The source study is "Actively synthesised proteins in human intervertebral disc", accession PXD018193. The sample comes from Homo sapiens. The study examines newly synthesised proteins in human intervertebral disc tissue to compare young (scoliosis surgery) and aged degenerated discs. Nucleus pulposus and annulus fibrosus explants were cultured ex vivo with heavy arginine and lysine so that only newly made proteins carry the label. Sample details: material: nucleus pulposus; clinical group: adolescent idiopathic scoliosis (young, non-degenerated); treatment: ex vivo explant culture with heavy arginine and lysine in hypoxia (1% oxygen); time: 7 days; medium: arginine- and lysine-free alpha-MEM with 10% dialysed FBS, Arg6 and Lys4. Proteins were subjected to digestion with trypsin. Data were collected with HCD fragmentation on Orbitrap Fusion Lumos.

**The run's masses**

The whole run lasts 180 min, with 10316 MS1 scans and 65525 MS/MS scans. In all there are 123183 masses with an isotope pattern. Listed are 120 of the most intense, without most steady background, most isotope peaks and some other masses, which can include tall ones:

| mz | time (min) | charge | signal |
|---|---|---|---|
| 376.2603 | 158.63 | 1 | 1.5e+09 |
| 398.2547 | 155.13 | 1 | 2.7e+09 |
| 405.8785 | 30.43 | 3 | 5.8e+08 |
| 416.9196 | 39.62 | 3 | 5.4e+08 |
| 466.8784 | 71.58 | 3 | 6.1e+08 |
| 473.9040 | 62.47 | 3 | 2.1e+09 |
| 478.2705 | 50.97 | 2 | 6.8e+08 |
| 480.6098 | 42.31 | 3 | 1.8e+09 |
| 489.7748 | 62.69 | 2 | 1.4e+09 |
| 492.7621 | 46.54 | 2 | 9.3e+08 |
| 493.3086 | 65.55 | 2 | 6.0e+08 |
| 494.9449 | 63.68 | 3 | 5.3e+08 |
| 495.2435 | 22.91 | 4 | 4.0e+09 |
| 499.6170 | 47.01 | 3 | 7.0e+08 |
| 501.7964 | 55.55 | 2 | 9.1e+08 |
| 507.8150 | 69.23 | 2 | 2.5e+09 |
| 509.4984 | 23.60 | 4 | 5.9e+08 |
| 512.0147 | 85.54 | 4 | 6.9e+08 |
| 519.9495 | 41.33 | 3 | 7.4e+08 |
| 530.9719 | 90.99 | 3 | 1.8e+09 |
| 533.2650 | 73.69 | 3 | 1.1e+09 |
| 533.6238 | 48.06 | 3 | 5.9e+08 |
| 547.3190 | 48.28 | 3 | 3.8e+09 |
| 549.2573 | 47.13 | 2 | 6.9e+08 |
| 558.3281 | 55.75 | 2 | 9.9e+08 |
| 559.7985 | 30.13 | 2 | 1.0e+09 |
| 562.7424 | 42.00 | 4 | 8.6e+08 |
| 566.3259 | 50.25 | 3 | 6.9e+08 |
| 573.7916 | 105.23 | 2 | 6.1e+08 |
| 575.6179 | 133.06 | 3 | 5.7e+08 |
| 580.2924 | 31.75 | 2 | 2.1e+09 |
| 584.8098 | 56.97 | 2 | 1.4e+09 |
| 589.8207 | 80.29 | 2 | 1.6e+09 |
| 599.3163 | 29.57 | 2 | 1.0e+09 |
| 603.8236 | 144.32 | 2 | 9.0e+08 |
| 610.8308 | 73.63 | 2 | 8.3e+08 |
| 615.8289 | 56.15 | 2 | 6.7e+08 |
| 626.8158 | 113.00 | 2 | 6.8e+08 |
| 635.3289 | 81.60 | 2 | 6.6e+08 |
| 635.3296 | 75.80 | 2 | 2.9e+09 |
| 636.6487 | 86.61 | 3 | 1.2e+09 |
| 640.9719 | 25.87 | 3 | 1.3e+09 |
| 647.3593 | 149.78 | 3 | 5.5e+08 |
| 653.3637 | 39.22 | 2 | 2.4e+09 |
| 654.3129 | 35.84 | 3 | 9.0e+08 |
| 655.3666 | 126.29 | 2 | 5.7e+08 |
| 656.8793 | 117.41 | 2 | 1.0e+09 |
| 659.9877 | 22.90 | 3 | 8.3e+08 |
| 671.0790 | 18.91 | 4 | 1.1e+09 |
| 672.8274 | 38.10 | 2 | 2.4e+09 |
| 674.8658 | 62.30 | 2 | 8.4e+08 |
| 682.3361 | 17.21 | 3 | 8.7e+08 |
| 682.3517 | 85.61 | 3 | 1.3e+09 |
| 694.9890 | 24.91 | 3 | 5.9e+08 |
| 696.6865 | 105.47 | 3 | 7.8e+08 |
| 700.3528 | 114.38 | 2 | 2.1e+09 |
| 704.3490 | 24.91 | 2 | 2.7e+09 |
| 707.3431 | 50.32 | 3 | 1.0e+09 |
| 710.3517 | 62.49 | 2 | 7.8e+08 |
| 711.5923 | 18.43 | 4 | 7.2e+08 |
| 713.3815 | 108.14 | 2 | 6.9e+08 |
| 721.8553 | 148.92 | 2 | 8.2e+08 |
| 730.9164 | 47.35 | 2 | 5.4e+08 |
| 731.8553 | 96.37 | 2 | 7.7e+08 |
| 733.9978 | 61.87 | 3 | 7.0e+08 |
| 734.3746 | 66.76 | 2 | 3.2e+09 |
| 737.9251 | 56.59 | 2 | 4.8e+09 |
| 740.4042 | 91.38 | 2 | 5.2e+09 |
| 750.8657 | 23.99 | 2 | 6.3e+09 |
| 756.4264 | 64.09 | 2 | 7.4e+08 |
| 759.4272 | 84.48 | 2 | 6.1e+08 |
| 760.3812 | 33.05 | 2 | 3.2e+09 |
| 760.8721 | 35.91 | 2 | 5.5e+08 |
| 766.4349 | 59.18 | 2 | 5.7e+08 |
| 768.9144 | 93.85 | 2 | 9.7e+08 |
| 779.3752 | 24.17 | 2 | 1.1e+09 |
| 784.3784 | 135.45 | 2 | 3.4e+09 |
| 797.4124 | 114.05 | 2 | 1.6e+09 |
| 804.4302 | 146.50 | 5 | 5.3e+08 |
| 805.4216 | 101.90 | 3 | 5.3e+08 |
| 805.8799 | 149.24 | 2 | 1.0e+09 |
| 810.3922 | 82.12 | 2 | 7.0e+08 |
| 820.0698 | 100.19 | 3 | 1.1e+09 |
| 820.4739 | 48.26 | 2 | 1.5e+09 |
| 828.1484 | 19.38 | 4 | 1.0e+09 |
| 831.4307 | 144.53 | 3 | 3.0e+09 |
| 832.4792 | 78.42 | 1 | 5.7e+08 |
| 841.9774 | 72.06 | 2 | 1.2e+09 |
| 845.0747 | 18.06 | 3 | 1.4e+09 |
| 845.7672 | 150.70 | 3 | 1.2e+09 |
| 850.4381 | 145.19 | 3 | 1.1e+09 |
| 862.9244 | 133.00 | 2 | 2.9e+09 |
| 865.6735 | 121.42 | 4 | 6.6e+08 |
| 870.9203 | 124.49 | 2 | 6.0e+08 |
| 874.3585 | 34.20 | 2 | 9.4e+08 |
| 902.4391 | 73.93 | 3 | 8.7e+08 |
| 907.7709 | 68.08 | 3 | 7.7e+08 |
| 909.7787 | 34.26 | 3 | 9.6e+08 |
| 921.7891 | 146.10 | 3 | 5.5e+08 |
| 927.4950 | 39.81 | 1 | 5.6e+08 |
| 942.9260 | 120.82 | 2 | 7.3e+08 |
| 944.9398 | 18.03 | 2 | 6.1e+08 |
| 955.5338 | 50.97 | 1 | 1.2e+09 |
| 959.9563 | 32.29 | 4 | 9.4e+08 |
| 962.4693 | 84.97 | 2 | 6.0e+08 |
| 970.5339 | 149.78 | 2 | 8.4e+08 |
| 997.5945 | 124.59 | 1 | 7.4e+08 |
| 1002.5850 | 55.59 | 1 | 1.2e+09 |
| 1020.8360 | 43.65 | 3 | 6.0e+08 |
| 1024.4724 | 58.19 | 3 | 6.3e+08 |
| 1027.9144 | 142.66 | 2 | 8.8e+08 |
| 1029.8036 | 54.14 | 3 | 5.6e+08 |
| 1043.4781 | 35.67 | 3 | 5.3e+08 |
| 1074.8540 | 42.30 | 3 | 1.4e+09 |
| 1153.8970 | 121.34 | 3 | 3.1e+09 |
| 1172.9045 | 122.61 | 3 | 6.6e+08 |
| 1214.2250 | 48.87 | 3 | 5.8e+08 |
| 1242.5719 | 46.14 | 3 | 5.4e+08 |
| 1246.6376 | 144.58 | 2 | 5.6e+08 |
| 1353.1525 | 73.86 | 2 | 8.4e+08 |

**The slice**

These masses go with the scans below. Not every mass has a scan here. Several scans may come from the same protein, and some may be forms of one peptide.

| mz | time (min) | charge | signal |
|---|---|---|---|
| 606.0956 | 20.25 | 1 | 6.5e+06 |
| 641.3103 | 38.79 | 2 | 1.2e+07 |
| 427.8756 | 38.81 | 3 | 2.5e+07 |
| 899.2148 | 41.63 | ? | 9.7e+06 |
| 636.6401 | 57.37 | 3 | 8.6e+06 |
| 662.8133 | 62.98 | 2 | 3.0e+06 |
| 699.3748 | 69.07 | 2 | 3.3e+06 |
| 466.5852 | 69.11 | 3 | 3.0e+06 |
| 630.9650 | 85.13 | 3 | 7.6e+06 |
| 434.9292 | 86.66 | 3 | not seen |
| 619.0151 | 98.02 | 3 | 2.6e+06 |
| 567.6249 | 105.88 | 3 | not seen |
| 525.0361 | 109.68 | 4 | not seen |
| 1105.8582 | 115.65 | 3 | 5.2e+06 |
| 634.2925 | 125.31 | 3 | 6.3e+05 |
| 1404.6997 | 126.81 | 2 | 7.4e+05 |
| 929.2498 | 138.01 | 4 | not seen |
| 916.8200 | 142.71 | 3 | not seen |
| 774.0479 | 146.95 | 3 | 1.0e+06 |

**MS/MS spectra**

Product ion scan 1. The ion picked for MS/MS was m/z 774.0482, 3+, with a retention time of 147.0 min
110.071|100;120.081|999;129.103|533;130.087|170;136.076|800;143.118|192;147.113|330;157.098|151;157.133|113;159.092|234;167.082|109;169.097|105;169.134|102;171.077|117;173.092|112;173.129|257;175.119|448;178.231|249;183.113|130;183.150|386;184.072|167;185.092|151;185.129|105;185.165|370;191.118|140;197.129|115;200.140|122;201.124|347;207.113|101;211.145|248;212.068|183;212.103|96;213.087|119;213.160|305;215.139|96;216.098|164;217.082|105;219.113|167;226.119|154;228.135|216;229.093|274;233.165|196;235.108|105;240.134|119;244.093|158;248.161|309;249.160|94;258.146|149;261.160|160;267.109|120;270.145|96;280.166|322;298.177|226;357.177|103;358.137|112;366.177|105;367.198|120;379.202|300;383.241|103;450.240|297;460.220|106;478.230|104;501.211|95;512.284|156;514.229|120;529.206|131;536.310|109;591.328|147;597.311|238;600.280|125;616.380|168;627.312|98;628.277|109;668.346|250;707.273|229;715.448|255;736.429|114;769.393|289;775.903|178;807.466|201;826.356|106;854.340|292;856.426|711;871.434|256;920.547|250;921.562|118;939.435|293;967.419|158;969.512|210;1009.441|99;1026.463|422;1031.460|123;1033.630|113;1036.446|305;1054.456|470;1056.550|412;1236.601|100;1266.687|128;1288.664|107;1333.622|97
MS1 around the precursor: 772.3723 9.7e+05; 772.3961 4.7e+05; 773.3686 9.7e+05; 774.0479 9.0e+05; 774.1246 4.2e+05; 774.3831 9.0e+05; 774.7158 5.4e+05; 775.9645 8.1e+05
Proposed peptide: NNNDNIFLSPLSISTAFAMTK with a sodium ion in place of a proton (+21.982 Da) (unlocalised), probability 0.90
Annotated peaks:
immonium F 120.081
y8 856.426
y1-H2O 129.103
b9 1054.456
a9 1026.463
y10 1056.550
y1 147.113
internal-LSP-H2O 280.166
y2 248.161
b9-H2O 1036.446
y3 379.202
y4 450.240
a8 939.435
b7 854.340
y7 769.393
b2 229.093
y6 668.346
y5 597.311
b6 707.273
internal-LSP 298.177
y9 969.512
b2-NH3 212.068
y1-NH3 130.087
b8 967.419
y12 1266.687
b12-H2O 1333.622

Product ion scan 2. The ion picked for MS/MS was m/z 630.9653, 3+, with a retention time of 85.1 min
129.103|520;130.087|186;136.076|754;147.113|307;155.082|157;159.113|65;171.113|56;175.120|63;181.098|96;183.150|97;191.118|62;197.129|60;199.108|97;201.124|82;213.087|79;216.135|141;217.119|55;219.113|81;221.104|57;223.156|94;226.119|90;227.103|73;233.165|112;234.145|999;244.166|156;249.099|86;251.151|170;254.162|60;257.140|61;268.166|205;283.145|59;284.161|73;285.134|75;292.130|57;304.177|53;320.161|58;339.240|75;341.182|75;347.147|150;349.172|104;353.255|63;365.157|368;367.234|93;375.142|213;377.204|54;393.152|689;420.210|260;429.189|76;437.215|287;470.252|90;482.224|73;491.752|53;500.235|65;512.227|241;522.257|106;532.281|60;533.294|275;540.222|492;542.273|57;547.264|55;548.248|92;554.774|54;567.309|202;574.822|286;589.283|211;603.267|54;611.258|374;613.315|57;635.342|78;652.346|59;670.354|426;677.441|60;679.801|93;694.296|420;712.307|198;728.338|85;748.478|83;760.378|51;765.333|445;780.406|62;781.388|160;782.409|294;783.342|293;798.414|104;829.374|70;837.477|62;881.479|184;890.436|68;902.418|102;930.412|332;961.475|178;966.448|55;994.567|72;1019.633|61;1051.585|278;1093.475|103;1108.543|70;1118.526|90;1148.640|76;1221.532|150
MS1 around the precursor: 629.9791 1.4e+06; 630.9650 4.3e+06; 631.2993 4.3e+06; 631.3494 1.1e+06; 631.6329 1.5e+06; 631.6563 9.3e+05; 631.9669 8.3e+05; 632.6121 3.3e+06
Proposed peptide: AN[-17.0265]SHFATAFYQHLADSK, probability 0.70; alternatively none of these, probability 0.30
Annotated peaks:
y2 234.145
immonium Y 136.076
b4 393.152
y1-H2O 129.103
b5 540.222
b8-H2O 765.333
y6 670.354
b7-H2O 694.296
b6 611.258
a4 365.157
b9 930.412
y1 147.113
b8 783.342
internal-HLAD 437.215
y5 533.294
y4 420.210
a5 512.227
b4-H2O 375.142
b7 712.307
y1-NH3 130.087
y8 961.475
internal-HL 251.151
y7-NH3 781.388
b11 1221.532
y2-H2O 216.135
y3 349.172
y7 798.414
b10 1093.475
a9 902.418
internal-HL-CO 223.156
b12^2+ 679.801
internal-FA 219.113
internal-YQH 429.189
internal-HF 285.134
y9 1108.543
b15^2+ 829.374
y7-H2O 780.406
internal-FA-CO 191.118
internal-HF-CO 257.140
y6-H2O 652.346
internal-FAT 320.161
internal-YQHL 542.273
internal-YQ 292.130
y2-NH3 217.119
y9^2+ 554.774

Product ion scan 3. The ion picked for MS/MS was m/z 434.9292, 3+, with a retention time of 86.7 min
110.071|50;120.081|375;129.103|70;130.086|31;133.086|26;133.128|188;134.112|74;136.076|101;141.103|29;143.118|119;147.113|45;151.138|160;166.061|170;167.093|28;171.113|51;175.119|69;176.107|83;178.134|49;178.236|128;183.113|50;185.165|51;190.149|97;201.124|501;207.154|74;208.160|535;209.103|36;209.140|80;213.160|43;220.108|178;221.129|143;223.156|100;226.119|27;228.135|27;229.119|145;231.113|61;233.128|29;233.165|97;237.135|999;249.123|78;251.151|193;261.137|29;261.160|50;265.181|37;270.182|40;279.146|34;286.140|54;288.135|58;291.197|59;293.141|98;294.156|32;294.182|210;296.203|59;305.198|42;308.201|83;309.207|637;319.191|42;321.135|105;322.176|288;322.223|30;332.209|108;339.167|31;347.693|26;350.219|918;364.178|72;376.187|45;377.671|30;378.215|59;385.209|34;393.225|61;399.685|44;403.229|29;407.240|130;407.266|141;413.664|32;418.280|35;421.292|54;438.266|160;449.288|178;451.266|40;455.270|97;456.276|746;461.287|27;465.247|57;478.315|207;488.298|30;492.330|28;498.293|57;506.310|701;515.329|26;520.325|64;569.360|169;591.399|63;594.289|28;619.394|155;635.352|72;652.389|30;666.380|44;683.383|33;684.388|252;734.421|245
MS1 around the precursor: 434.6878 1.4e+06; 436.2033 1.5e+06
Proposed peptide: VHLVGIDIFTGK[+4.0251], probability 0.99
Annotated peaks:
b2 237.135
b3 350.219
y4 456.276
b5 506.310
y3 309.207
y2 208.160
internal-ID-CO 201.124
immonium F 120.081
y6 684.388
b7 734.421
a5 478.315
internal-HL 251.151
y1-H2O 133.128
b4 449.288
y5 569.360
y1 151.138
y4-H2O 438.266
b6 619.394
internal-ID 229.119
internal-FT-CO 221.129
internal-HLVG 407.240
internal-GI-CO 143.118
b3-H2O 332.209
internal-HL-CO 223.156
y2-H2O 190.149
internal-IF-CO 233.165
a2 209.140
internal-FT 249.123
y1-NH3 134.112
a6 591.399
internal-FT-H2O 231.113
y3-H2O 291.197
internal-GID 286.140
a4 421.292
internal-GI 171.113
internal-LV-CO 185.165
internal-IF 261.160
immonium H 110.071
internal-DIF 376.187
y6-H2O 666.380
internal-LV 213.160
internal-LVG 270.182
internal-VGID 385.209
b5-H2O 488.298
a3 322.223

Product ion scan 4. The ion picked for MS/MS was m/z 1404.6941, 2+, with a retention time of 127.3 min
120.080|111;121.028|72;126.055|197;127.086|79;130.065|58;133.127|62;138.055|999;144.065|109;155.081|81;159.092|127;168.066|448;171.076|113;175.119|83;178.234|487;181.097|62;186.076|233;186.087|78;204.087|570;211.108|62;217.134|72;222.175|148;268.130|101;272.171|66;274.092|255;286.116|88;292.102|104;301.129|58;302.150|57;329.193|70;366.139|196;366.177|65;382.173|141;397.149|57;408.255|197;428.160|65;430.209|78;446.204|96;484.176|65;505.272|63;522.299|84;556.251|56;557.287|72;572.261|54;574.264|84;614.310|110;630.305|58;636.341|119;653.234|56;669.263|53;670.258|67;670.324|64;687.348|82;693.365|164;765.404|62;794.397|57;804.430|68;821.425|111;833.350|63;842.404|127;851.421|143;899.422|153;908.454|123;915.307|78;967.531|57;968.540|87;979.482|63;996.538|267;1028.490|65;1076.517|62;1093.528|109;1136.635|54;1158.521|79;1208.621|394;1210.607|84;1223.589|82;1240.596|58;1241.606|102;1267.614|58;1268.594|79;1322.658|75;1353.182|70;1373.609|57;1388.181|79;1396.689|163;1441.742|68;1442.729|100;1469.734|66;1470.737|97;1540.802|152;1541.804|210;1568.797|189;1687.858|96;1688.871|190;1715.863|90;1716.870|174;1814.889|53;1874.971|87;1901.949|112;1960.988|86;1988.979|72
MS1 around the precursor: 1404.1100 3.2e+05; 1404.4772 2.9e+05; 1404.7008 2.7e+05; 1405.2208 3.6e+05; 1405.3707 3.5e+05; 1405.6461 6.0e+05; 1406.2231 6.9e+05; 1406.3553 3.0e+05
Proposed peptide: SGPFGQIFR[+6.0201]PDNFVFGQSGAGNNWAK[+4.0251], probability 0.99
Annotated peaks:
b11 1208.621
b9 996.538
a14 isotope 1541.804
y3 408.255
b14 1568.797
b15 isotope 1716.870
y6 693.365
a14 1540.802
y2 222.175
immonium W 159.092
y9 908.454
y5 636.341
y8 821.425
immonium F 120.080
y11 1093.528
b13 isotope 1470.737
b5 446.204
b15 1715.863
internal-GNN 286.116
a9 968.540
y22^2+ 1210.607
y4 522.299
b6 574.264
y12-NH3 1223.589
b7 687.348
internal-PFGQ 430.209
internal-GAG 186.087
b12 1322.658
a13 1441.742
b13 1469.734
b7-NH3 670.324
y18-NH3^2+ 979.482
y4-NH3 505.272
y1-H2O 133.127
y11-NH3 1076.517
y12 1240.596
internal-GPF 302.150
b6-H2O 556.251

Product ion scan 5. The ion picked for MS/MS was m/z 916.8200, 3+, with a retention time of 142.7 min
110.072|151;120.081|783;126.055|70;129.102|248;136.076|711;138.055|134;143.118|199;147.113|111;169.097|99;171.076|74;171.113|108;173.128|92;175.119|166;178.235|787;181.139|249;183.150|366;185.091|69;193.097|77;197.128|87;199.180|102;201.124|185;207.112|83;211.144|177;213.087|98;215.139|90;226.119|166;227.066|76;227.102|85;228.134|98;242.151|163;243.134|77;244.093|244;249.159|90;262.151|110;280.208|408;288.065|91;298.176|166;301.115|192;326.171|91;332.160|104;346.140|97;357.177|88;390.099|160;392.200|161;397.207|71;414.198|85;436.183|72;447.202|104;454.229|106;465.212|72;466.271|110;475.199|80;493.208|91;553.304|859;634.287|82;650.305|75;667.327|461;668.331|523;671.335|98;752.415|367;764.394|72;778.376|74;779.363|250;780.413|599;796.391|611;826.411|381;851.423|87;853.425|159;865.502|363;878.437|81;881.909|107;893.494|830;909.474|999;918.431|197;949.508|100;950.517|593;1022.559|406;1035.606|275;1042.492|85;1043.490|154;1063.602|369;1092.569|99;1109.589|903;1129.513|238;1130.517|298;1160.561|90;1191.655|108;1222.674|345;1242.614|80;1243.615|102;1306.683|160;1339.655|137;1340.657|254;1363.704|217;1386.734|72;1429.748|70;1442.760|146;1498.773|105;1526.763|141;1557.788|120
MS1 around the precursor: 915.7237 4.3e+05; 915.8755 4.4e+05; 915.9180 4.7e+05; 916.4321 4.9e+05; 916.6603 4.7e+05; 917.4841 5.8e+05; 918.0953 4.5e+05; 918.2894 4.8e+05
Proposed peptide: R[+6.0201]NDFQLIGIQDGYLSLLQDSGEVR[+6.0201], probability 0.99
Annotated peaks:
y8 909.474
y10 1109.589
y5 553.304
b7 893.494
immonium F 120.081
immonium Y 136.076
y7 796.391
b6 780.413
b8 950.517
y6 668.331
b5 667.327
y2 280.208
y9 1022.559
b9 1063.602
a6 752.415
a7 865.502
y11 1222.674
a9 1035.606
y7-NH3 779.363
y1 181.139
internal-QD 244.093
b12 1363.704
internal-IG-CO 143.118
internal-QDG 301.115
internal-LS 201.124
internal-QL 242.151
b3 392.200
b11 1306.683
y13 1442.760
b13 1526.763
y14 1557.788
y4 466.271
internal-IG 171.113
b10 1191.655
a13 1498.773
y10-NH3 1092.569
internal-LS-CO 173.128
internal-IQD 357.177
internal-GIQD 414.198
b5-NH3 650.305
y7-H2O 778.376

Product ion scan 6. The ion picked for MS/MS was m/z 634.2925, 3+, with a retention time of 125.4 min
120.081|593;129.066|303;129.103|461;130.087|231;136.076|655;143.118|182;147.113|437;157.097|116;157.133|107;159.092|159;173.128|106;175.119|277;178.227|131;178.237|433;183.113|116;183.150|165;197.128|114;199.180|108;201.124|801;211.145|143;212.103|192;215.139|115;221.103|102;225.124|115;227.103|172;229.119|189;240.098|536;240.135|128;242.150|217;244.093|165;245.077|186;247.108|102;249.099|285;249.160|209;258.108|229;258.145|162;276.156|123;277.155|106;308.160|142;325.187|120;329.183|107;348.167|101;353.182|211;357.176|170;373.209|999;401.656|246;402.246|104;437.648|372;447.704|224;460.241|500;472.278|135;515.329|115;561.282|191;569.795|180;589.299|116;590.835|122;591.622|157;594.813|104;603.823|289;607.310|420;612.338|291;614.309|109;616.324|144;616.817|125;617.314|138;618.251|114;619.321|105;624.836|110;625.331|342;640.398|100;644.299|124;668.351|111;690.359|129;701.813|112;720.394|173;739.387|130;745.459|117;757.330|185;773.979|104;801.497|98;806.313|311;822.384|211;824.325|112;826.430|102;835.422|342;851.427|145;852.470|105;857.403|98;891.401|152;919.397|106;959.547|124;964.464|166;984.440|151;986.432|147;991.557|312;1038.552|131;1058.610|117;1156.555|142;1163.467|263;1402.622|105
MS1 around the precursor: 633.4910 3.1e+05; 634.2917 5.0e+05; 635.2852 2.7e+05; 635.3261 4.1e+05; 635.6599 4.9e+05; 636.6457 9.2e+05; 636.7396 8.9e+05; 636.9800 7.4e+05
Proposed peptide: unidentified

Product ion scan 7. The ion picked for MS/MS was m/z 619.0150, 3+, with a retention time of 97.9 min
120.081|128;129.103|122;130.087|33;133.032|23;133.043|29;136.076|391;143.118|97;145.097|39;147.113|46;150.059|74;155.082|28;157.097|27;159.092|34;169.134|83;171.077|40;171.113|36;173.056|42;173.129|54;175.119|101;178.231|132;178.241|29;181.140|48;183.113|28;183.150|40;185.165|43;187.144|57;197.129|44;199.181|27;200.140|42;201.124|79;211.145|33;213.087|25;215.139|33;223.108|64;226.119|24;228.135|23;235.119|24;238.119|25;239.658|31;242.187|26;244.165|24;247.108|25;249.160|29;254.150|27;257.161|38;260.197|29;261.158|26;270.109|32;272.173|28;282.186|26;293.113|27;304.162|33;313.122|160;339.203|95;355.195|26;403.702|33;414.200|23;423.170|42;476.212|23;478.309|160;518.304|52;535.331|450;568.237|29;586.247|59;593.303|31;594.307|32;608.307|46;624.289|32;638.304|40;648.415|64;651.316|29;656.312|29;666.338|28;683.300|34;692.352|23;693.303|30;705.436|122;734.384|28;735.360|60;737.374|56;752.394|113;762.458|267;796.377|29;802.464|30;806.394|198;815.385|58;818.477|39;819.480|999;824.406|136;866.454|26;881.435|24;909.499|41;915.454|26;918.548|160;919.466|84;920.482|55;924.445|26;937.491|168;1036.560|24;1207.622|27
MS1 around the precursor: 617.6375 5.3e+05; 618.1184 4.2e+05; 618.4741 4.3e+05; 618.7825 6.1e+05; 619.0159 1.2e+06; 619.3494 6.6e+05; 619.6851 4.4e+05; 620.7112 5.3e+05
Proposed peptide: APHNGFLSLVGGGLGPVTR[+6.0201], probability 0.99
Annotated peaks:
y9 819.480
y5 535.331
y8 762.458
b8-H2O 806.394
b9 937.491
y4 478.309
y10 918.548
b8 824.406
immonium F 120.081
y7 705.436
internal-VG-CO 129.103
internal-GL-CO 143.118
internal-PV-CO 169.134
internal-LS 201.124
y6 648.415
b7 737.374
internal-LS-CO 173.129
y5-NH3 518.304
y1 181.140
internal-PV 197.129
a9 909.499
internal-GL 171.113
b8-H2O^2+ 403.702
b6 624.289
y4^2+ 239.658
internal-GP 155.082
internal-PHNGFL 666.338
internal-LS-H2O 183.113
b13 1207.622
internal-GPV 254.150
internal-VG 157.097
y2 282.186
internal-FL 261.158
internal-PH 235.119
b10 1036.560
internal-GGL 228.135

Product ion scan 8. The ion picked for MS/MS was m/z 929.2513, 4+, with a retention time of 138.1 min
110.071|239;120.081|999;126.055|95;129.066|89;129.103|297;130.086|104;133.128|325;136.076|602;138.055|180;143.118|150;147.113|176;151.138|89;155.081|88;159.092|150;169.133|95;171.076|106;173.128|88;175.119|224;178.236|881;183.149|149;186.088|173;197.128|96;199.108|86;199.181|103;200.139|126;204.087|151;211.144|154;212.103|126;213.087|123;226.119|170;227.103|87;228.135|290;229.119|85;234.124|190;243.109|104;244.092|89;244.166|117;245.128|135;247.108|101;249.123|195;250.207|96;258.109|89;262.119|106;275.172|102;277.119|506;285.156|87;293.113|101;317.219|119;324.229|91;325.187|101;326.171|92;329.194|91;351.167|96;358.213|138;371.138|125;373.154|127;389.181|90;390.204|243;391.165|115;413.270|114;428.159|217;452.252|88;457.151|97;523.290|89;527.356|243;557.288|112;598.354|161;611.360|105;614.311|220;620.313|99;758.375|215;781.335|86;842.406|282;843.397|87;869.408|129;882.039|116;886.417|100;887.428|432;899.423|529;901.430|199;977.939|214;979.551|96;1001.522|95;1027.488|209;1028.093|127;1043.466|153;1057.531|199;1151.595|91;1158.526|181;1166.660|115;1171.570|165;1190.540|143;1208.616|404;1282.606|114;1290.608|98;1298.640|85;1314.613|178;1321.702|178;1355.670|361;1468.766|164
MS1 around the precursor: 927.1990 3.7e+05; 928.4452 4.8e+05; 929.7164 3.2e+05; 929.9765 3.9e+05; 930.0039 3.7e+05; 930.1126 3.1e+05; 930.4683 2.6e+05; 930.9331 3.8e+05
Proposed peptide: LNK[+4.0251]PFLFDTK[+4.0251]PLIVQYEVNFQNGIEC[+57.0215]GGAYVK[+4.0251], probability 0.90
Annotated peaks:
immonium F 120.081
immonium Y 136.076
y8 887.428
y1-H2O 133.128
b2 228.135
y7 758.375
y10 1057.531
internal-GGA 186.088
y11 1171.570
y6 598.354
internal-PFL 358.213
y8-H2O 869.408
b17^2+ 1028.093
a2 200.139
b15^2+ 882.039
y12-NH3 1282.606
y3 413.270
y16-NH3^2+ 886.417
internal-PFLFD 620.313
b8 979.551
y2 250.207
internal-PLI 324.229
y1 151.138
internal-NGI 285.156

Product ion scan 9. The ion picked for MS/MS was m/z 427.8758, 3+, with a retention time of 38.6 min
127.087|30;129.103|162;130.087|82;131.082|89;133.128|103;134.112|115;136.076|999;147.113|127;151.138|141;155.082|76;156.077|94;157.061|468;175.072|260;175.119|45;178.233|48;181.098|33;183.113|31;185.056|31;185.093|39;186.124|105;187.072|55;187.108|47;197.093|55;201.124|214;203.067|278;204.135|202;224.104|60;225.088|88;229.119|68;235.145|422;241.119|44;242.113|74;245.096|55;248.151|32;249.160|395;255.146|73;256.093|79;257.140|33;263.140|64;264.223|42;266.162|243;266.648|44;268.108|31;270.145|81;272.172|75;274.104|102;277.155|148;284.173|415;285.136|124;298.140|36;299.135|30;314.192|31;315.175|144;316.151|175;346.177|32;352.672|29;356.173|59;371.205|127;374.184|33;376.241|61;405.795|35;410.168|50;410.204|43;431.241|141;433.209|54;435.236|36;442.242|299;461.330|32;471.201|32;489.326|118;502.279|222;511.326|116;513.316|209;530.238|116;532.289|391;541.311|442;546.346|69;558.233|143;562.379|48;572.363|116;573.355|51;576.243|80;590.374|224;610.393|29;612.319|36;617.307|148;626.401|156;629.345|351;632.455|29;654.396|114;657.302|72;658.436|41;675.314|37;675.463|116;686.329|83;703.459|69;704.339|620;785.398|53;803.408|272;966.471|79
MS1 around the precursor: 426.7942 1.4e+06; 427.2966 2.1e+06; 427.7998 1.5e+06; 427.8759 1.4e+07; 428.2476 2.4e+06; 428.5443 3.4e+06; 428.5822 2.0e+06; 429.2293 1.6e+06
Proposed peptide: SDLYVSDAFHK, probability 0.99
Annotated peaks:
immonium Y 136.076
y6 704.339
y2 284.173
b2 203.067
y7 803.408
a2 175.072
y2-H2O 266.162
y4 502.279
b3 316.151
y1-H2O 129.103
y5 617.307
y3 431.241
y1 147.113
internal-SDA 274.104
y6-H2O 686.329
y1-NH3 130.087
y8 966.471
internal-SDA-H2O 256.093
internal-AFH 356.173
y7-H2O 785.398
b3-H2O 298.140
internal-DAFH 471.201
b2-H2O 185.056
y6^2+ 352.672

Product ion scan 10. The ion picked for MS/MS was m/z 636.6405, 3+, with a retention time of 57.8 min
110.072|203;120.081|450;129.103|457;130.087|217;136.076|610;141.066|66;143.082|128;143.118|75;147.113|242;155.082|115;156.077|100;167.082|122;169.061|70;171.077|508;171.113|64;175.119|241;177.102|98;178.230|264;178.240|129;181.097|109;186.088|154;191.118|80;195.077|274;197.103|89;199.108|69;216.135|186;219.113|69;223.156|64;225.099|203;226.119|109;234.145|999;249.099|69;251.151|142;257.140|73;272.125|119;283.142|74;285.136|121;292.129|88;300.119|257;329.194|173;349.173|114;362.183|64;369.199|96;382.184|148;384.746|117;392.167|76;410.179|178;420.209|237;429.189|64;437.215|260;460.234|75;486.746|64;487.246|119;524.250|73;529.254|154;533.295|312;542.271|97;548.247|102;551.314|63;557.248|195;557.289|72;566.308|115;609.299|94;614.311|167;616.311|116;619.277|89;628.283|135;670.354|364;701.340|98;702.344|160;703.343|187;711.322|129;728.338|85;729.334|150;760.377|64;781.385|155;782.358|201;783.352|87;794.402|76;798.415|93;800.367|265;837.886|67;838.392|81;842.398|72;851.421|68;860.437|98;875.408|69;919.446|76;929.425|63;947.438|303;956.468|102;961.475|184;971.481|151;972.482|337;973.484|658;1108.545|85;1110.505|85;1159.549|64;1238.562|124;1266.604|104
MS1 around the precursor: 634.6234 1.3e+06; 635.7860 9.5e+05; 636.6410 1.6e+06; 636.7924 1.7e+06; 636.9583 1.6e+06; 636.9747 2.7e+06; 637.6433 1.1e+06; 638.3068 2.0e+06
Proposed peptide: ANSHFATAFYQHLADSK, probability 0.99
Annotated peaks:
y2 234.145
immonium Y 136.076
y1-H2O 129.103
immonium F 120.081
y6 670.354
y5 533.295
b9 947.438
b8 800.367
internal-HLAD 437.215
y1 147.113
y4 420.209
y1-NH3 130.087
internal-SH 225.099
immonium H 110.072
b8-H2O 782.358
b5 557.248
y2-H2O 216.135
y8 961.475
b4 410.179
y7-NH3 781.385
a5 529.254
b2 186.088
b7 729.334
a4 382.184
internal-HL 251.151
b6 628.283
b7-H2O 711.322
b11 1238.562
internal-HF 285.136
y3 349.173
a7 701.340
internal-YQHL 542.271
y7 798.415
internal-SH-CO 197.103
internal-YQ 292.129
y9 1108.545
b10 1110.505
b15^2+ isotope 838.392
internal-FA-CO 191.118
b4-H2O 392.167
a9 919.446
internal-HF-CO 257.140
b2-NH3 169.061
internal-FA 219.113
b15^2+ 837.886
internal-YQH 429.189
internal-HL-CO 223.156
b9-H2O 929.425

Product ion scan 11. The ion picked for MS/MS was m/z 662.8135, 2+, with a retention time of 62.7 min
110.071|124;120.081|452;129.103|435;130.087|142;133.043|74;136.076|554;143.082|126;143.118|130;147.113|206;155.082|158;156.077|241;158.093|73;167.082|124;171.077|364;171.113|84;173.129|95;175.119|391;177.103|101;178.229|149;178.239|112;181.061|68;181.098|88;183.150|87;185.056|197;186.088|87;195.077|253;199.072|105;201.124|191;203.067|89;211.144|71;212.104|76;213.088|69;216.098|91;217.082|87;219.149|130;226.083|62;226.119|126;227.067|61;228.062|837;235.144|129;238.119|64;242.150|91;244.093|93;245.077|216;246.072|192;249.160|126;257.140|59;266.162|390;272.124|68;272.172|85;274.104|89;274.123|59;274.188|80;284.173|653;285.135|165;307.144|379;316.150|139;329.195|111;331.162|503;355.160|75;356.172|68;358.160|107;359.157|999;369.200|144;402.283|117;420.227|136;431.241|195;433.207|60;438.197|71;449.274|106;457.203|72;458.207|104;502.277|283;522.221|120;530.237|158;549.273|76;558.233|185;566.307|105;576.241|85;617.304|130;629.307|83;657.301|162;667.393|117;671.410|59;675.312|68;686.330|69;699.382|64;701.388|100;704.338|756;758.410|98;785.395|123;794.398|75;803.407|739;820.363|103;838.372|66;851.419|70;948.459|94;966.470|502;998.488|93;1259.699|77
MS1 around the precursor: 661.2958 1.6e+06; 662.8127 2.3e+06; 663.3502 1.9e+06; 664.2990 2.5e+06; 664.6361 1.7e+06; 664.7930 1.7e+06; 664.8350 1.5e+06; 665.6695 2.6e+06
Relative to scan 9, this peptide measures about 43.01 Da heavier. Recurring here: scan 9's y1, y2, y3, y4, y5, y6, y7 and y8. Shifted by that mass: scan 9's b2 to 246.072, b3 to 359.157.
Proposed peptide: [+43.0058]-SDLYVSDAFHK, probability 0.90
Annotated peaks:
b3 359.157
b2-H2O 228.062
y6 704.338
y7 803.407
y2 284.173
immonium Y 136.076
a3 331.162
y8 966.470
immonium F 120.081
y1-H2O 129.103
y2-H2O 266.162
y4 502.277
y1 147.113
internal-SD-H2O 185.056
y3 431.241
b2 246.072
internal-FH 285.135
y1-NH3 130.087
y5 617.304
immonium H 110.071
y7-H2O 785.395
b4 522.221
y8-H2O 948.459
internal-SD 203.067
internal-SDA 274.104
y6-H2O 686.330
internal-AFH 356.172
internal-FH-CO 257.140

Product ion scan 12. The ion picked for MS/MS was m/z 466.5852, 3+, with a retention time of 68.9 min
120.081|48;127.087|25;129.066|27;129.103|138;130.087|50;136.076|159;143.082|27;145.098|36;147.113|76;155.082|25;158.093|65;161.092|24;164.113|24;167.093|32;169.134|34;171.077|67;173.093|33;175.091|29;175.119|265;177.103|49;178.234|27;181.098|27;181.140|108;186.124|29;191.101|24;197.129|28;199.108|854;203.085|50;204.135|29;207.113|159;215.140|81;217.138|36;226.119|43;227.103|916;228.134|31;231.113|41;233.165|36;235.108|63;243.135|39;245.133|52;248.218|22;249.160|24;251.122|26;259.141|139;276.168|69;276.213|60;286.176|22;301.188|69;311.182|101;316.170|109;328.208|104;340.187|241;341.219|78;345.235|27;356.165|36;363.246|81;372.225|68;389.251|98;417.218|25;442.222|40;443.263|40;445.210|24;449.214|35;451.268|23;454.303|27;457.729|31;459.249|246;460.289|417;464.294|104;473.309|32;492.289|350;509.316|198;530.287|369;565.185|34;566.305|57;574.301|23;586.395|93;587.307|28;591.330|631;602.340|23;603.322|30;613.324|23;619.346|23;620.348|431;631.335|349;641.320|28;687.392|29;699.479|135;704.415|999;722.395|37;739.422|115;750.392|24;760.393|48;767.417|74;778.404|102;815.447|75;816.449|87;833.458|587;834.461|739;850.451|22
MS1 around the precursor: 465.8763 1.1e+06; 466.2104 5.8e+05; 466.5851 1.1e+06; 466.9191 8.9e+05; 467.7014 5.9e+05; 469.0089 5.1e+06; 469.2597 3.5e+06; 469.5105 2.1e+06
Proposed peptide: R[+6.0201]ISEQFTAMFR[+6.0201], probability 0.99
Annotated peaks:
b5 620.348
y4 530.287
b4 492.289
y5 631.335
y3 459.249
a6 739.422
y5^2+ 316.170
y1 181.140
a4 464.294
y2 328.208
y6 778.404
y2-NH3 311.182
b3 363.246
b6 767.417
b2 276.213
immonium F 120.081
y6-H2O 760.393
y3-NH3 442.222
b5-NH3 603.322
b3-H2O 345.235
y1-NH3 164.113
b6-NH3 750.392
b5-H2O 602.340
y5-H2O 613.324
a2 248.218
b7-H2O 850.451

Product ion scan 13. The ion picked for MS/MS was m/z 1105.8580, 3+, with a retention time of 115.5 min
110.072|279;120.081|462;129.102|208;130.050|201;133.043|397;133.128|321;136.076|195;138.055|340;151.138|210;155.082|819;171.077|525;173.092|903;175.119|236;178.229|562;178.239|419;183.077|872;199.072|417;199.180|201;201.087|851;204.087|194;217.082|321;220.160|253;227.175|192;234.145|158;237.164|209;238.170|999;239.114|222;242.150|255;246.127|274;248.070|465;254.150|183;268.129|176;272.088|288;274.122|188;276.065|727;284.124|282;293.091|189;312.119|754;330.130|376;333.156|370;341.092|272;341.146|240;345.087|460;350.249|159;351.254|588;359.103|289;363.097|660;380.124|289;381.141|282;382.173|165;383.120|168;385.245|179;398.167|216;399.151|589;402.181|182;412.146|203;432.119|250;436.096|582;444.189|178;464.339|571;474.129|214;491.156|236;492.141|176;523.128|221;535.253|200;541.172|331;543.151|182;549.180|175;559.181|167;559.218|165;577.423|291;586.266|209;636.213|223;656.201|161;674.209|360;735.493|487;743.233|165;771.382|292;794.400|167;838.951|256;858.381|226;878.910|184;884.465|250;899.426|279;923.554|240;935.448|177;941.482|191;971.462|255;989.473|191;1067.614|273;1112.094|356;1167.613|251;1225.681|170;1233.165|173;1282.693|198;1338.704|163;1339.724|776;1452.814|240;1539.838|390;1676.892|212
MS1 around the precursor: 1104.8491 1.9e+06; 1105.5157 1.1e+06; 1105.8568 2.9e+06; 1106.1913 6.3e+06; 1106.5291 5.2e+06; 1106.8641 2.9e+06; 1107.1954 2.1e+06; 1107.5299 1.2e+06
Proposed peptide: EAESC[+57.0215]DC[+57.0215]LQGFQLTHSLGGGTGSGMGTLLISK[+4.0251], probability 0.99
Annotated peaks:
y2 238.170
a2 173.092
b2-H2O 183.077
b2 201.087
y15 1339.724
b3-H2O 312.119
internal-SC[+57.0215]D 363.097
b4-H2O 399.151
y3 351.254
internal-C[+57.0215]DC[+57.0215] 436.096
y4 464.339
y7 735.493
immonium F 120.081
internal-SC[+57.0215]D-H2O 345.087
immonium C(cam) 133.043
y17 1539.838
b3 330.130
internal-QGF 333.156
b6-H2O 674.209
y23^2+ 1112.094
y1-H2O 133.128
y5 577.423
immonium H 110.072
y11 1067.614
y18^2+ 838.951
y2-H2O 220.160
y24-NH3^2+ 1167.613
y16 1452.814
y9 923.554
internal-SC[+57.0215]DC[+57.0215] 523.128
y18 1676.892
y1 151.138
y14 1282.693
internal-C[+57.0215]LQ 402.181
internal-GTLL 385.245
internal-ESC[+57.0215]D 492.141
internal-C[+57.0215]DC[+57.0215]L 549.180
y13 1225.681
b5-H2O 559.181

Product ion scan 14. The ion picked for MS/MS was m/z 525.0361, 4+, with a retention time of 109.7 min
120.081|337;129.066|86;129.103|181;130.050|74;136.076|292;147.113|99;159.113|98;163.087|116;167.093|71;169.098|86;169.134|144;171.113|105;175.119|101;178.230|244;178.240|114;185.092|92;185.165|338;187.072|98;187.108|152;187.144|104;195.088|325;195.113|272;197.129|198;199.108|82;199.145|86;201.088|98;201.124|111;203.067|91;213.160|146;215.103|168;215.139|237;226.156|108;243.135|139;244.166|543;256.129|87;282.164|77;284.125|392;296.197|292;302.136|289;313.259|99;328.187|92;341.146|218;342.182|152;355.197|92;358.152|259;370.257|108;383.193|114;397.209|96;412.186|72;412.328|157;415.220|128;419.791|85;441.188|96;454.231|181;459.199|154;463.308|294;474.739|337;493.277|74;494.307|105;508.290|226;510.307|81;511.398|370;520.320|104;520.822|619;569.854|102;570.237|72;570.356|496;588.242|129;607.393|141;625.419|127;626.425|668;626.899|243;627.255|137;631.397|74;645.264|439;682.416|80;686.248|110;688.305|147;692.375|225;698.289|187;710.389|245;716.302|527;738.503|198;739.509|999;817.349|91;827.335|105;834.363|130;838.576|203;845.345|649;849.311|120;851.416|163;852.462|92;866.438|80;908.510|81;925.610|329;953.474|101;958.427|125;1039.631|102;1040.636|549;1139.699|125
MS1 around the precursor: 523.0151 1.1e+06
Proposed peptide: GHYTEGAELVDSVLDVVR[+6.0201]K[+4.0251], probability 0.99
Annotated peaks:
y6 739.509
y5 626.425
b8 845.345
y9^2+ 520.822
y9 1040.636
b7 716.302
y10^2+ 570.356
b6 645.264
internal-VDS-H2O 284.125
y4 511.398
internal-LV-CO 185.165
y8 925.610
b2 195.088
y8^2+ 463.308
immonium Y 136.076
internal-VDS 302.136
b3 358.152
y11^2+ 626.899
internal-EL-CO 215.139
y7 838.576
b7-H2O 698.289
internal-VD 215.103
y3 412.328
b4 459.199
internal-SV 187.108
a7 688.305
internal-LV 213.160
internal-EL 243.135
b6-H2O 627.255
b5 588.242
internal-LVDS 415.220
b9 958.427
y10 1139.699
y6^2+ 370.257
b8-H2O 827.335
y2 313.259
internal-EG 187.072
internal-AE 201.088
internal-SV-CO 159.113
b4-H2O 441.188
internal-LVD 328.187
internal-DS 203.067
a8 817.349
internal-GA 129.066
internal-SV-H2O 169.098
internal-VV 199.145
y7^2+ 419.791
y12-H2O^2+ 682.416
b5-H2O 570.237
a2 167.093

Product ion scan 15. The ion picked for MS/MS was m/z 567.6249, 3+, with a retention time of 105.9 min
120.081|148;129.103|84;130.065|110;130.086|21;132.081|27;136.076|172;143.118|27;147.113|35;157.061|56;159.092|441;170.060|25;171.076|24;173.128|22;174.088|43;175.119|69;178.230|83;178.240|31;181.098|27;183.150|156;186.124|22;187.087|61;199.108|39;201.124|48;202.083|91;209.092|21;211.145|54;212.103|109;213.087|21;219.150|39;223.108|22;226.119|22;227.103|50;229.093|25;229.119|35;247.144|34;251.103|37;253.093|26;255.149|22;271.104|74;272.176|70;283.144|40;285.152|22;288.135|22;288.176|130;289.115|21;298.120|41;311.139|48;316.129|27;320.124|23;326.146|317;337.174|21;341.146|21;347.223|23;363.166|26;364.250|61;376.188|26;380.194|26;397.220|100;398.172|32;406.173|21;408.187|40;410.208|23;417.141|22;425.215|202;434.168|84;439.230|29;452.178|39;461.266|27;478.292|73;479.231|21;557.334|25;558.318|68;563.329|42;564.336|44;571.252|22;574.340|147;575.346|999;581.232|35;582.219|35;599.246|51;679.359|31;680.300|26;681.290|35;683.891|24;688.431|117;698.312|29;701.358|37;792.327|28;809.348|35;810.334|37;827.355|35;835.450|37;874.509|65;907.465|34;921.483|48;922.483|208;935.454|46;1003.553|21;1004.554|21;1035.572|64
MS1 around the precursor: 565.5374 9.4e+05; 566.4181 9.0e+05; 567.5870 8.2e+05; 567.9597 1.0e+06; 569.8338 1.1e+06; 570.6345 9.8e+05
Proposed peptide: NSSYFVEWIPNNVK[+4.0251], probability 0.99
Annotated peaks:
y5 575.346
immonium W 159.092
internal-PNN 326.146
internal-PNNV 425.215
immonium Y 136.076
internal-IP-CO 183.150
immonium F 120.081
y5^2+ 288.176
y6 688.431
internal-PN 212.103
b2 202.083
b4-H2O 434.168
b3-H2O 271.104
y4 478.292
y5-NH3 558.318
y7 874.509
y3 364.250
internal-IP 211.145
b5 599.246
internal-YF 311.139
internal-VE-CO 201.124
a2 174.088
internal-EW-H2O 298.120
internal-YF-CO 283.144
internal-FV-CO 219.150
b4 452.178
internal-SY 251.103
b7-NH3 810.334
b7 827.355
b6-NH3 681.290
b5-NH3 582.219
b7-H2O 809.348
internal-VE 229.119
b5-H2O 581.232
internal-FV 247.144
internal-SYF 398.172
b6 698.312
internal-IPNN 439.230
internal-EW 316.129
y4-NH3 461.266
b6-H2O 680.300
internal-FVE 376.188
internal-NN 229.093
y3-NH3 347.223
internal-YFV 410.208
a5 571.252
internal-EW-CO 288.135
internal-SY-CO 223.108
y8 isotope 1004.554
y8 1003.553
b3 289.115

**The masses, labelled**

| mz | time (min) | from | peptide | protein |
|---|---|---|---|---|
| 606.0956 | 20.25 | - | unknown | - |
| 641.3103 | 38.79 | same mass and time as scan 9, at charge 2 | SDLYVSDAFHK | SERPINC1 of Bos taurus, a contaminant |
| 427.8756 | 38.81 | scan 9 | SDLYVSDAFHK | SERPINC1 of Bos taurus, a contaminant |
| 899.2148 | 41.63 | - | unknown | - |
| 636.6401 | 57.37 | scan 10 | ANSHFATAFYQHLADSK | SERPINC1 of Bos taurus, a contaminant |
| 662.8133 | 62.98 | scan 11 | [+43.0058]-SDLYVSDAFHK | SERPINC1 of Bos taurus, a contaminant |
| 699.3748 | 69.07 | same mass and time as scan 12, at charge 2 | R[+6.0201]ISEQFTAMFR[+6.0201] | TUBB (or a close relative) |
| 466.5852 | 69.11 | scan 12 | R[+6.0201]ISEQFTAMFR[+6.0201] | TUBB (or a close relative) |
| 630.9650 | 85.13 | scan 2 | AN[-17.0265]SHFATAFYQHLADSK (uncertain) | SERPINC1 of Bos taurus, a contaminant, if the peptide is right |
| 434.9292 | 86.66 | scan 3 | VHLVGIDIFTGK[+4.0251] | EIF5A (or a close relative) |
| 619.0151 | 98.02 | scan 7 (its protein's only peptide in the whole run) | APHNGFLSLVGGGLGPVTR[+6.0201] | CSPG4 (rests on one peptide) |
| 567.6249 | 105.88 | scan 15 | NSSYFVEWIPNNVK[+4.0251] | TUBB (or a close relative) |
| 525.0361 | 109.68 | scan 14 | GHYTEGAELVDSVLDVVR[+6.0201]K[+4.0251] | TUBB (or a close relative) |
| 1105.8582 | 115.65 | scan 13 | EAESC[+57.0215]DC[+57.0215]LQGFQLTHSLGGGTGSGMGTLLISK[+4.0251] | TUBB (or a close relative) |
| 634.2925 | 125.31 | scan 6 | unknown | - |
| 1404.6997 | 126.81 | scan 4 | SGPFGQIFR[+6.0201]PDNFVFGQSGAGNNWAK[+4.0251] | TUBB (or a close relative) |
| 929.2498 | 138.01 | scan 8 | LNK[+4.0251]PFLFDTK[+4.0251]PLIVQYEVNFQNGIEC[+57.0215]GGAYVK[+4.0251] | CANX |
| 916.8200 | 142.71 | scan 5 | R[+6.0201]NDFQLIGIQDGYLSLLQDSGEVR[+6.0201] | EIF5A |
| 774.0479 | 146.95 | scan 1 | NNNDNIFLSPLSISTAFAMTK + a sodium ion in place of a proton (+21.982 Da) (site open) | SERPINC1 of Bos taurus, a contaminant |

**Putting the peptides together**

- Scans 1, 9, 10 and 11: 3 peptides of Antithrombin-III (SERPINC1, P41361, Bos taurus), a common contaminant. These scans cover residues 87-124 and 393-403 of its 465 residues. Scan 2 may belong here too.
- Scans 3 and 5: 2 peptides of Eukaryotic translation initiation factor 5A-1 (EIF5A, P63241). These scans cover residues 56-67 and 86-109 of its 154 residues. 1 of the peptides could also come from a close relative.
- Scans 4, 12, 13, 14 and 15: 5 peptides of Tubulin beta chain (TUBB, P07437). These scans cover residues 78-154, 337-350 and 380-390 of its 444 residues. Each could also come from a close relative.